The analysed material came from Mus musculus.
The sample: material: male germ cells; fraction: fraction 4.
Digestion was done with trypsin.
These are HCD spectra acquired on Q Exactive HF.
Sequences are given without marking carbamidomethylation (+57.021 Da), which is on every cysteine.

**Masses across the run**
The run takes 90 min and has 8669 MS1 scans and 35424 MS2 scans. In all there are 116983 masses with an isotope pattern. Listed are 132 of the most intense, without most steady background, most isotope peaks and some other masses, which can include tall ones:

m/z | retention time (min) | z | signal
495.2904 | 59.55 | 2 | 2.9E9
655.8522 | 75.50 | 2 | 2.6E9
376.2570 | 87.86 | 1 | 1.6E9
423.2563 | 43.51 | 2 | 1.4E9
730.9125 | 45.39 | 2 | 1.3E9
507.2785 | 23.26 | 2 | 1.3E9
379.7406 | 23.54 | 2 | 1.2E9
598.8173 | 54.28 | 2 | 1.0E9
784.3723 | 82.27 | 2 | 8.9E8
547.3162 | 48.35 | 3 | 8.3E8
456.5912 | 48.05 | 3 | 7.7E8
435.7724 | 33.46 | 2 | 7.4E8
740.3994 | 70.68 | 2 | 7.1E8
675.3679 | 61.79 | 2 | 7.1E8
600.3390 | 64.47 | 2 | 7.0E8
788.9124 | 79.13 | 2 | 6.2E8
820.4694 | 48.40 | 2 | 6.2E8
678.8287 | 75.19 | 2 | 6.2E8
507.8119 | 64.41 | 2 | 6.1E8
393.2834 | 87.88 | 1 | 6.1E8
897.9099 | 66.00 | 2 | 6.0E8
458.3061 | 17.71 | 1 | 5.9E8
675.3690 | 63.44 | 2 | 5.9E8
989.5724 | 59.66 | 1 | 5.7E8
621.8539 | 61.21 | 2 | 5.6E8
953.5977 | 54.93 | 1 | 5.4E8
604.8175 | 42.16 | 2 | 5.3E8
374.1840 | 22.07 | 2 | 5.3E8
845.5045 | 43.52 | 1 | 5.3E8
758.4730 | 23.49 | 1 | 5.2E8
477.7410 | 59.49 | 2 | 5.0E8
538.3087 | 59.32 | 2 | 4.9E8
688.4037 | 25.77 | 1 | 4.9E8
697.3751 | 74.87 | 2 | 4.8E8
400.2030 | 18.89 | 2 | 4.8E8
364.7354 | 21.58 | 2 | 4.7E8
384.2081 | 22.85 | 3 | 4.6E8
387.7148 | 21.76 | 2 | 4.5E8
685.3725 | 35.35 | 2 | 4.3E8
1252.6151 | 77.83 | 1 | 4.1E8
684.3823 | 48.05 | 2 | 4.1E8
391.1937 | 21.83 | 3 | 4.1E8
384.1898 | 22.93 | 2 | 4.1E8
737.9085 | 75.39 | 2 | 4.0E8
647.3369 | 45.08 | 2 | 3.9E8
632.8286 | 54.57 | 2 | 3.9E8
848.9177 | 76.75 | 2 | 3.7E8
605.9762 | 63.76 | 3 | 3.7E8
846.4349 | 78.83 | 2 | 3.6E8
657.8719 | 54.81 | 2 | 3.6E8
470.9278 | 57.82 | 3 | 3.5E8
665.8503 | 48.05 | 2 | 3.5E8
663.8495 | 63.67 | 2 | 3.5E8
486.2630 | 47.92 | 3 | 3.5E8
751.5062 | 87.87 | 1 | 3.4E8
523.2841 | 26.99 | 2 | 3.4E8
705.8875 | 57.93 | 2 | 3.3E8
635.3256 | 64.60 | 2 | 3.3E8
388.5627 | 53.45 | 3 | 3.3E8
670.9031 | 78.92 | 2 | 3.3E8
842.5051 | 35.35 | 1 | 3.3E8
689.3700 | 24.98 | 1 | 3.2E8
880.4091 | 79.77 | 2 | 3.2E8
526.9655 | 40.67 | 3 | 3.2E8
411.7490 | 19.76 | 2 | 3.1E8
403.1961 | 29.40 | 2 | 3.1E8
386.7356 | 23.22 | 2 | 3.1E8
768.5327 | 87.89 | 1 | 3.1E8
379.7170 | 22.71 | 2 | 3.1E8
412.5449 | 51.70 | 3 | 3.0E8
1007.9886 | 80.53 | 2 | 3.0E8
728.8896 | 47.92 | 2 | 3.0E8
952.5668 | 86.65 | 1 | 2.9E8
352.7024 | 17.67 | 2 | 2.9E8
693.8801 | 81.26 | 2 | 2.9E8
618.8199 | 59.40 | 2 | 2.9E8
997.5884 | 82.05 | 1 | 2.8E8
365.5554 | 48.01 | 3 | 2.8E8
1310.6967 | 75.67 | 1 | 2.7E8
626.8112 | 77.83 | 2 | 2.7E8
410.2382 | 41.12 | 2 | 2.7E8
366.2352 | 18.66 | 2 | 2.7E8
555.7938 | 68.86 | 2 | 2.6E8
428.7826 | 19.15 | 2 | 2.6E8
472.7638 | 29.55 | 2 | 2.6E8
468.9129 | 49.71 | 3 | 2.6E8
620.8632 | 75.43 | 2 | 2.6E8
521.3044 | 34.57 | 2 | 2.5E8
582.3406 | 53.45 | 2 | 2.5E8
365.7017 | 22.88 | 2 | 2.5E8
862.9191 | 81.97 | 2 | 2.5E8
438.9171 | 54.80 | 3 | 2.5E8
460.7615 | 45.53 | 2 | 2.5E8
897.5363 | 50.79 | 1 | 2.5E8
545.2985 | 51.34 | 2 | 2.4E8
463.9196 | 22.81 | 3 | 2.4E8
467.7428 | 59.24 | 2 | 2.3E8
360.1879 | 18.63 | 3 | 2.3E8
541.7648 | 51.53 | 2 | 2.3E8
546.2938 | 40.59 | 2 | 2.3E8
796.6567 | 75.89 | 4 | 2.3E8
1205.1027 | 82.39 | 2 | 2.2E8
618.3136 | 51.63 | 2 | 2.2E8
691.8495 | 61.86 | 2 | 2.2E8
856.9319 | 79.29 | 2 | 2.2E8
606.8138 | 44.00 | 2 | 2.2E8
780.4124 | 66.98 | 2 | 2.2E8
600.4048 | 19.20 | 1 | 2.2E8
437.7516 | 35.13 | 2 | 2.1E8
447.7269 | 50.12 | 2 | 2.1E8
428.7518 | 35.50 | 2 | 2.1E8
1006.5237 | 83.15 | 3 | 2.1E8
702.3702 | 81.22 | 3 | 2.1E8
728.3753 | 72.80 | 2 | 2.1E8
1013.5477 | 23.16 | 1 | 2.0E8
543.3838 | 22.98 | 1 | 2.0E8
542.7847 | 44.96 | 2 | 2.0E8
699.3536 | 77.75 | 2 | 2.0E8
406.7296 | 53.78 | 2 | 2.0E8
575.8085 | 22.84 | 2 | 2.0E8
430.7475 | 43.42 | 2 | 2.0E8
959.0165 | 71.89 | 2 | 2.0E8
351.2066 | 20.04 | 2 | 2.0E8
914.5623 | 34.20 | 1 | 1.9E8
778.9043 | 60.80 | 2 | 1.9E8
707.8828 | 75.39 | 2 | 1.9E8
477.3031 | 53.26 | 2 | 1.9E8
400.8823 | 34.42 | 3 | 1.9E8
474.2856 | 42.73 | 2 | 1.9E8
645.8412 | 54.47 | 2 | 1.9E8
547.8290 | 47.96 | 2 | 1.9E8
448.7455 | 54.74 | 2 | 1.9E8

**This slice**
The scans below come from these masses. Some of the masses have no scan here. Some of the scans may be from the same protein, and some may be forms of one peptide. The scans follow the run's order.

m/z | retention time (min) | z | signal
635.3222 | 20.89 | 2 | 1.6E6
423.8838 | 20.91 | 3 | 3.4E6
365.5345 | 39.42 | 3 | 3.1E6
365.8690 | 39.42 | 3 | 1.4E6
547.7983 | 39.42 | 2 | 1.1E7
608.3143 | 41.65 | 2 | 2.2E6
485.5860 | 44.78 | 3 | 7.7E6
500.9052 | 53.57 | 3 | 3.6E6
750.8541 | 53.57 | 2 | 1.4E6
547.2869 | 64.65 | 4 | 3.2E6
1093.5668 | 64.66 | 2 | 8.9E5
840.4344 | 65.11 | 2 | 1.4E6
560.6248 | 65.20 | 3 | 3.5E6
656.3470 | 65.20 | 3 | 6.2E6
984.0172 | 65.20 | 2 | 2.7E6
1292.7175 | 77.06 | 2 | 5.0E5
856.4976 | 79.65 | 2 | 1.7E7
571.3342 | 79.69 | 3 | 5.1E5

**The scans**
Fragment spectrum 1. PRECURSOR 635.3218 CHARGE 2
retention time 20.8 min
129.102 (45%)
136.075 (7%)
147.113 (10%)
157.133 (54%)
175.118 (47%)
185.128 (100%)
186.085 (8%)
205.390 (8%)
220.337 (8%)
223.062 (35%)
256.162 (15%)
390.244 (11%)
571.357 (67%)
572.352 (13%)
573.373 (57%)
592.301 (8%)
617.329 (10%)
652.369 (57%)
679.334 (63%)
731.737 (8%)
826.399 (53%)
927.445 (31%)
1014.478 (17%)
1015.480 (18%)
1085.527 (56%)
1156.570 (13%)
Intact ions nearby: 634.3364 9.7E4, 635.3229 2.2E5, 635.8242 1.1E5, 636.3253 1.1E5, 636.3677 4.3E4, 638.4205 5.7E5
Candidate: IAASTFSSDSKR
Reliability: confident
Labelled peaks:
- a(2)+, 157.13
- y(1)+, 175.12
- b(2)+, 185.13
- b(3)+, 256.16
- y(3)+, 390.24
- y(5)+, 592.30
- y(6)+, 679.33
- y(7)+, 826.40
- y(8)+, 927.45
- y(9)+, 1014.48
- y(9)+ M+1, 1015.48
- y(10)+, 1085.53
- y(11)+, 1156.57

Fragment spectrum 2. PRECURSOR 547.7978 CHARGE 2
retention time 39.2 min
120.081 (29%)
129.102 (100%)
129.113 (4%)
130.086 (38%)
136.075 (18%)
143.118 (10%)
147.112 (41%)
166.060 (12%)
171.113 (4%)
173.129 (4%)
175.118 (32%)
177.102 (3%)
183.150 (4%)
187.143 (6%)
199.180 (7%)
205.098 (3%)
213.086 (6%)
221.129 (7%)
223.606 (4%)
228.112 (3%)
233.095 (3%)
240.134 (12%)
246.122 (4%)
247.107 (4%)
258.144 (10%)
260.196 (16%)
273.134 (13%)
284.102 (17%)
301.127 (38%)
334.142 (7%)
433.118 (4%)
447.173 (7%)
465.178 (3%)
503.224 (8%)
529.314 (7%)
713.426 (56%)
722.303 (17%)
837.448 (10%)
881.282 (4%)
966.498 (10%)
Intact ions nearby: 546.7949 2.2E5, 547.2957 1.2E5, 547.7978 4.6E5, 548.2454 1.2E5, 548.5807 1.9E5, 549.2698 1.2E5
Candidate: KETMTMILK
Reliability: confident
Labelled peaks:
- y(1)-H2O+, 129.10
- y(1)-NH3+, 130.09
- y(1)+, 147.11
- b(2)-H2O+, 240.13
- b(2)+, 258.14
- y(2)+, 260.20
- internal TMT, 334.14
- y(7)+, 837.45
- y(8)+, 966.50

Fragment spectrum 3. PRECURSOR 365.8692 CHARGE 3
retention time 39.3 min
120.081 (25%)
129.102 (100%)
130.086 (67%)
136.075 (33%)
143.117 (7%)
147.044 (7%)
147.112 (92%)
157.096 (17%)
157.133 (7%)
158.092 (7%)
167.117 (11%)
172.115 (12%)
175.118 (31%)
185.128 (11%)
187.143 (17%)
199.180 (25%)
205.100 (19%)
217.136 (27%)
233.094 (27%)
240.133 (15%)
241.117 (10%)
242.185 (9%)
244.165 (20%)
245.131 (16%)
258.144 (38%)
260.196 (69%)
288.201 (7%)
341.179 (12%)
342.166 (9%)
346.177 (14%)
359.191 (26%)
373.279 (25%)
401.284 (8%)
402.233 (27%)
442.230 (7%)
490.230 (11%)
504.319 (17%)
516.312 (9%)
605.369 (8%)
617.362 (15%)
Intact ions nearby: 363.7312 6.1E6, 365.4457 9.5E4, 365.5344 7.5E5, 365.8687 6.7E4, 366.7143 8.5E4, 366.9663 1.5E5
Candidate: KETMTMILK with an M+1 precursor
Reliability: confident
Labelled peaks:
- y(1)-H2O+, 129.10
- y(1)-NH3+, 130.09
- y(1)+, 147.11
- y(3)++, 187.14
- internal TM-CO, 205.10
- internal MI-CO, 217.14
- internal TM, 233.09
- b(2)-H2O+, 240.13
- b(2)-NH3+, 241.12
- y(2)-H2O+, 242.19
- internal MI, 245.13
- b(2)+, 258.14
- y(2)+, 260.20
- b(3)-H2O+, 341.18
- b(3)-NH3+, 342.17
- internal TMI, 346.18
- b(3)+, 359.19
- y(3)+, 373.28
- b(4)+, 490.23
- y(4)+, 504.32
- y(5)+, 605.37

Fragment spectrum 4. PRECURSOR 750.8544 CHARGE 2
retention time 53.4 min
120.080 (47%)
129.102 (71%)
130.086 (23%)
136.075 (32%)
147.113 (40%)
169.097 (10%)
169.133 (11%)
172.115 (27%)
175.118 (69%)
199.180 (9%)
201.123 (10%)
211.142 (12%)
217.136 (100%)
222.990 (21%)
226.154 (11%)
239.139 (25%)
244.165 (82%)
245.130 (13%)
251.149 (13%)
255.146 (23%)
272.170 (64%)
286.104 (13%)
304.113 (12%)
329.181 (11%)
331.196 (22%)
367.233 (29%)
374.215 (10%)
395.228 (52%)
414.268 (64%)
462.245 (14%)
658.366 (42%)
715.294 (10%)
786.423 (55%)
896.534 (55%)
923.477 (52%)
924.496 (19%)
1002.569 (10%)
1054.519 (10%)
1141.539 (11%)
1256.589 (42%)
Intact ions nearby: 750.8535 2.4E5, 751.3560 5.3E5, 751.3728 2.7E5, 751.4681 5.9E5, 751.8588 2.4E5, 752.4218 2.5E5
Candidate: MIDSMHQSWLPR
Reliability: confident
Labelled peaks:
- y(1)+, 175.12
- internal LP, 211.14
- a(2)+, 217.14
- b(2)+, 245.13
- y(2)-NH3+, 255.15
- y(2)+, 272.17
- y(7)++, 462.25
- y(5)+, 658.37
- b(6)+, 715.29
- y(6)+, 786.42
- y(7)+, 923.48
- y(8)+, 1054.52
- y(9)+, 1141.54
- y(10)+, 1256.59

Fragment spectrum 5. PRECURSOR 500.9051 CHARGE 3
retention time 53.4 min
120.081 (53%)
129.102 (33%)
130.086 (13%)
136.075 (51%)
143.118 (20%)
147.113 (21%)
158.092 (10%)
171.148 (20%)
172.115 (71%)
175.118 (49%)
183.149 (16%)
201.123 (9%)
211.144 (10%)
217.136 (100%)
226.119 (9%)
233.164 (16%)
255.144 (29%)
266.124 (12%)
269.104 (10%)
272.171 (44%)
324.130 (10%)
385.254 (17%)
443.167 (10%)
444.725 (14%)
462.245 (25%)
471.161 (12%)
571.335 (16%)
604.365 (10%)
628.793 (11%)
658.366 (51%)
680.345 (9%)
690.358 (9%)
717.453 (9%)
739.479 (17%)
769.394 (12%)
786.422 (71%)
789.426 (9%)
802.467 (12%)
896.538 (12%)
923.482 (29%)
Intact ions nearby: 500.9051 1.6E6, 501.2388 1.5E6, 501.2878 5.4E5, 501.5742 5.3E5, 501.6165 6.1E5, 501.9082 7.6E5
Same neutral mass as scan 4, at another charge and at about the same time. Recurring here: that scan's y(1)+, y(2)+, y(5)+, y(6)+, y(7)+ and y(7)++.
Candidate: MIDSMHQSWLPR
Reliability: confident
Labelled peaks:
- y(1)-NH3+, 158.09
- y(1)+, 175.12
- internal LP-CO, 183.15
- internal LP, 211.14
- a(2)+, 217.14
- y(2)-NH3+, 255.14
- internal HQ, 266.12
- internal MH, 269.10
- y(2)+, 272.17
- y(3)+, 385.25
- y(7)++, 462.25
- internal DSMH, 471.16
- y(4)+, 571.34
- y(10)++, 628.79
- y(5)+, 658.37
- y(6)-NH3+, 769.39
- y(6)+, 786.42
- y(7)+, 923.48

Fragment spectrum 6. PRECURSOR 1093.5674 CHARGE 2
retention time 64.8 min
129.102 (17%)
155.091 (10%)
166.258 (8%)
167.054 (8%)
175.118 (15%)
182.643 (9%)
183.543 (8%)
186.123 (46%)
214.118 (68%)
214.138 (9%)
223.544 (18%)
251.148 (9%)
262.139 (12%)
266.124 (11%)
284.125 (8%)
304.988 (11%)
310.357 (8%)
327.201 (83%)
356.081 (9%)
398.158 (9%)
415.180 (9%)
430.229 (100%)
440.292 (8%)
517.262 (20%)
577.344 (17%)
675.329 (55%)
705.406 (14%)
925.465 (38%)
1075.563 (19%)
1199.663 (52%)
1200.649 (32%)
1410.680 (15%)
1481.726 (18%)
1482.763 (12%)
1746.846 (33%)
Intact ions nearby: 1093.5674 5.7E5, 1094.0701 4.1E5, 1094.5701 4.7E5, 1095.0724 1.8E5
Candidate: NVLLHQAGEIWHISASPADK
Reliability: confident
Labelled peaks:
- y(1)-H2O+, 129.10
- a(2)+, 186.12
- b(2)+, 214.12
- internal LH, 251.15
- y(2)+, 262.14
- internal HQ, 266.12
- internal PAD, 284.13
- b(3)+, 327.20
- y(4)+, 430.23
- b(4)+, 440.29
- y(5)+, 517.26
- b(5)+, 577.34
- y(7)+, 675.33
- b(6)+, 705.41
- y(9)+, 925.47
- y(13)+, 1410.68
- y(14)+, 1481.73
- y(16)+, 1746.85

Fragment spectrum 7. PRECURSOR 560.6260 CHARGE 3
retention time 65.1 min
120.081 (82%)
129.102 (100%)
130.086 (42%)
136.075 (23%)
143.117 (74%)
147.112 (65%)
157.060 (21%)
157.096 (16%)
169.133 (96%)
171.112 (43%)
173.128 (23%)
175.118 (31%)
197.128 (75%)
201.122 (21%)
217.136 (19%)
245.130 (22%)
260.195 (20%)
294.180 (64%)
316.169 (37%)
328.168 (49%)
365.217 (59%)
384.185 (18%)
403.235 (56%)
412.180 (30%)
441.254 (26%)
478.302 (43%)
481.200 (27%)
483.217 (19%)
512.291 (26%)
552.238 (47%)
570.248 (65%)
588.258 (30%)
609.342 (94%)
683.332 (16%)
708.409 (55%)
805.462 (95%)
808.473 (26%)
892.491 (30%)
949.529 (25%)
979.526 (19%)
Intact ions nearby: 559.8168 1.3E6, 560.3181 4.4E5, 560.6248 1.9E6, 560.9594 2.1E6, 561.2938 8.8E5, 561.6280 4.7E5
Candidate: EGKDASLSSPVMLAFK
Reliability: confident
Labelled peaks:
- imm(F), 120.08
- y(1)-H2O+, 129.10
- y(1)-NH3+, 130.09
- y(1)+, 147.11
- internal PV-CO, 169.13
- internal SL-CO, 173.13
- internal PV, 197.13
- internal SL, 201.12
- internal ML-CO, 217.14
- internal ML, 245.13
- y(2)+, 294.18
- internal MLA, 316.17
- internal PVM, 328.17
- y(3)+, 365.22
- y(7)++, 403.24
- b(4)-H2O+, 412.18
- internal PVML, 441.25
- y(4)+, 478.30
- b(5)-H2O+, 483.22
- internal PVMLA, 512.29
- b(6)-H2O+, 570.25
- b(6)+, 588.26
- y(5)+, 609.34
- b(7)-H2O+, 683.33
- y(6)+, 708.41
- y(7)+, 805.46
- y(8)+, 892.49
- y(9)+, 979.53

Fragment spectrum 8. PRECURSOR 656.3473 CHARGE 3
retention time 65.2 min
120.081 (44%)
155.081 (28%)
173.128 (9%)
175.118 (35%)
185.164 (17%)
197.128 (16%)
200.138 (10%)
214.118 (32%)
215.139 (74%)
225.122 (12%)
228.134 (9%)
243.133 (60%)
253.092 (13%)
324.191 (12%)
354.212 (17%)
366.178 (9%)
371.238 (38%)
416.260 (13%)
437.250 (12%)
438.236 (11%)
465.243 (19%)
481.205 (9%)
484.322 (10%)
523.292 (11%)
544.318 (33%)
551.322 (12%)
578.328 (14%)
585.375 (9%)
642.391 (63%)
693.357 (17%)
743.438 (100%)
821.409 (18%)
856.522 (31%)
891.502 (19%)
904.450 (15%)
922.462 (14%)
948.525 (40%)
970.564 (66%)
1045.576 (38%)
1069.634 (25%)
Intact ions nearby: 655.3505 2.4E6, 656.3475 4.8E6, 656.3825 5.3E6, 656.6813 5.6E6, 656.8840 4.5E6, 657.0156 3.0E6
Candidate: LVDHIDQTPGFSLQQLR
Reliability: confident
Labelled peaks:
- imm(F), 120.08
- y(1)+, 175.12
- a(2)+, 185.16
- internal DHI, 366.18
- y(3)+, 416.26
- y(7)-H2O++, 437.25
- b(4)+, 465.24
- internal DHID, 481.21
- y(9)++, 523.29
- y(4)+, 544.32
- b(5)+, 578.33
- b(6)+, 693.36
- b(7)+, 821.41
- y(7)+, 891.50
- b(8)-H2O+, 904.45
- b(8)+, 922.46
- y(8)+, 948.53
- y(9)+, 1045.58

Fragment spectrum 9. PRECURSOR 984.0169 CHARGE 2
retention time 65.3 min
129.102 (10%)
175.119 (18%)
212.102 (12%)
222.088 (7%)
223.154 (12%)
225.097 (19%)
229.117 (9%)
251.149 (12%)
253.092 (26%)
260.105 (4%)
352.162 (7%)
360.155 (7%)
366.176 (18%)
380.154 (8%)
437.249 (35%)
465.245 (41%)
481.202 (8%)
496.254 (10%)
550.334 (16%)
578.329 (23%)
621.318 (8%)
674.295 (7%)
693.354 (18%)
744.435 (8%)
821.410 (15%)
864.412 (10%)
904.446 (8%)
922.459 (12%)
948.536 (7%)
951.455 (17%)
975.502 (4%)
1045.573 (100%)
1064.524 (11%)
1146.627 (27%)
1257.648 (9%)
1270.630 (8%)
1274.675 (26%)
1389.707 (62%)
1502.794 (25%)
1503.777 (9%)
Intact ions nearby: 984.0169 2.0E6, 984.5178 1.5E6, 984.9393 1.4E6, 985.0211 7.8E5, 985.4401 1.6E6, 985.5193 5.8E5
The same neutral mass as scan 8, at another charge and at about the same time. The peaks in common include that scan's b(4)+, b(5)+, b(6)+, b(7)+, b(8)+, y(1)+, y(8)+ and y(9)+.
Candidate: LVDHIDQTPGFSLQQLR
Reliability: confident
Labelled peaks:
- y(1)+, 175.12
- internal HI-CO, 223.15
- internal DH-CO, 225.10
- internal ID, 229.12
- internal HI, 251.15
- internal DH, 253.09
- internal VDH, 352.16
- internal DHI, 366.18
- a(4)+, 437.25
- b(4)+, 465.25
- internal DHID, 481.20
- a(5)+, 550.33
- b(5)+, 578.33
- b(6)+, 693.35
- y(6)+, 744.44
- b(7)+, 821.41
- b(8)-H2O+, 904.45
- b(8)+, 922.46
- y(8)+, 948.54
- p-NH3++, 975.50
- y(9)+, 1045.57
- y(10)+, 1146.63
- y(11)-NH3+, 1257.65
- y(11)+, 1274.68
- y(12)+, 1389.71
- y(13)+, 1502.79

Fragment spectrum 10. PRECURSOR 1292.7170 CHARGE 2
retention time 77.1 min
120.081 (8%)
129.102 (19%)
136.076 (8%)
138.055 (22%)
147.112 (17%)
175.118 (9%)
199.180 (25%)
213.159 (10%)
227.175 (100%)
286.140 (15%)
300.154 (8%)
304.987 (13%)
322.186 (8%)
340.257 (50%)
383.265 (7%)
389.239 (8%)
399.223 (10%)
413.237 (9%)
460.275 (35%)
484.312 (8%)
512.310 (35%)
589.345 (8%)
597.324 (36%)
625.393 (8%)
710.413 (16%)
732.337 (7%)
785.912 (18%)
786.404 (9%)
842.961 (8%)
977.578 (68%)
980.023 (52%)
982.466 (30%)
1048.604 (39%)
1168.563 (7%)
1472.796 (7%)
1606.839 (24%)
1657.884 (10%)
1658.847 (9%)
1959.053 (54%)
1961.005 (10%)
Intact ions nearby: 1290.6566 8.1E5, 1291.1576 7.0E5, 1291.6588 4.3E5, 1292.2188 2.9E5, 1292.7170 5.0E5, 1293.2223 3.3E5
Candidate: LLIVGEPGFGQSSHLAPAVIHALEK with an M+1 precursor
Reliability: confident
Labelled peaks:
- imm(F), 120.08
- y(1)-H2O+, 129.10
- y(1)+, 147.11
- a(2)+, 199.18
- internal IV, 213.16
- b(2)+, 227.18
- internal VGE, 286.14
- internal HLA, 322.19
- b(3)+, 340.26
- internal LIVG, 383.27
- y(3)+, 389.24
- internal IVGE, 399.22
- y(4)+, 460.28
- internal PAVIHA, 589.35
- y(5)+, 597.32
- b(6)+, 625.39
- y(6)+, 710.41
- y(9)+, 977.58
- y(19)++, 980.02
- y(10)+, 1048.60
- y(14)+, 1472.80
- b(16)+, 1606.84
- y(16)+, 1657.88
- y(19)+, 1959.05

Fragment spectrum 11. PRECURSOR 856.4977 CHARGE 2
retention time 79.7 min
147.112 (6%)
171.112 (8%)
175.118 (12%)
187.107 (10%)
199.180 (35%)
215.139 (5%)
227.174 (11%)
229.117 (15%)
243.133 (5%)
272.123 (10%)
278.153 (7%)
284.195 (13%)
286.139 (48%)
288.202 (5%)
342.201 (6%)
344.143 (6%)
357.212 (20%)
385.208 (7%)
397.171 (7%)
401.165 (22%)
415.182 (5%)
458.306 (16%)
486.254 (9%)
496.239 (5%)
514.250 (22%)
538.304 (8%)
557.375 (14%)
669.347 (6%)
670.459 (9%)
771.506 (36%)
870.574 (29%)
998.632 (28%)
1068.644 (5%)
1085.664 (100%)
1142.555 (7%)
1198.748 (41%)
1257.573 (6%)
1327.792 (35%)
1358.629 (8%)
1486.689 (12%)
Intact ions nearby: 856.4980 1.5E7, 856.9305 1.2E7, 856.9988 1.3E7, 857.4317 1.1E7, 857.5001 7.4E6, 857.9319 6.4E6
Candidate: IGDVEISQVTIVGIIR
Reliability: confident
Labelled peaks:
- b(2)+, 171.11
- y(1)+, 175.12
- internal II-CO, 199.18
- internal TI, 215.14
- internal II, 227.17
- internal VE, 229.12
- internal EI, 243.13
- internal GDV, 272.12
- internal GII, 284.20
- b(3)+, 286.14
- y(2)+, 288.20
- internal VEI, 342.20
- internal DVE, 344.14
- a(4)+, 357.21
- b(4)+, 385.21
- internal GDVE, 401.17
- y(4)+, 458.31
- a(5)+, 486.25
- b(5)-H2O+, 496.24
- b(5)+, 514.25
- y(5)+, 557.38
- y(6)+, 670.46
- y(7)+, 771.51
- y(8)+, 870.57
- y(9)+, 998.63
- y(10)-NH3+, 1068.64
- y(10)+, 1085.66
- y(11)+, 1198.75
- y(12)+, 1327.79

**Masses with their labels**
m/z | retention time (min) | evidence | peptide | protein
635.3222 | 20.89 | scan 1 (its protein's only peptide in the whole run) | IAASTFSSDSKR | Utp18 (rests on one peptide)
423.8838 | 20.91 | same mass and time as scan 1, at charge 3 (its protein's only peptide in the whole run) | IAASTFSSDSKR | Utp18 (rests on one peptide)
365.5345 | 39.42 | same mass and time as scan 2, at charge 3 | KETMTMILK | Rps6ka3
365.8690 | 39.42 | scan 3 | KETMTMILK with an M+1 precursor | Rps6ka3
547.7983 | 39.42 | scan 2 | KETMTMILK | Rps6ka3
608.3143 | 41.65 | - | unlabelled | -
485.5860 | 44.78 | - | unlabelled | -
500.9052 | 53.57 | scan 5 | MIDSMHQSWLPR | Ddx51
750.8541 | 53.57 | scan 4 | MIDSMHQSWLPR | Ddx51
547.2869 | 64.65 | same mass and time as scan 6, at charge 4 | NVLLHQAGEIWHISASPADK | Eipr1
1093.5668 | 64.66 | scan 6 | NVLLHQAGEIWHISASPADK | Eipr1
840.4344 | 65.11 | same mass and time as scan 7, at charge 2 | EGKDASLSSPVMLAFK | Tsnax
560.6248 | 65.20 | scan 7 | EGKDASLSSPVMLAFK | Tsnax
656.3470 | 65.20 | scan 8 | LVDHIDQTPGFSLQQLR | Ddx51
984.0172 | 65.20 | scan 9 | LVDHIDQTPGFSLQQLR | Ddx51
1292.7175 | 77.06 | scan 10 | LLIVGEPGFGQSSHLAPAVIHALEK with an M+1 precursor | Atad2
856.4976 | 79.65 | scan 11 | IGDVEISQVTIVGIIR | Rpa2
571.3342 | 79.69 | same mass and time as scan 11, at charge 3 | IGDVEISQVTIVGIIR | Rpa2

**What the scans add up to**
- Scans 4, 5, 8 and 9: 2 peptides of ATP-dependent RNA helicase DDX51 (Ddx51, Q6P9R1). These scans cover residues 322-338 and 348-359 of its 639 residues.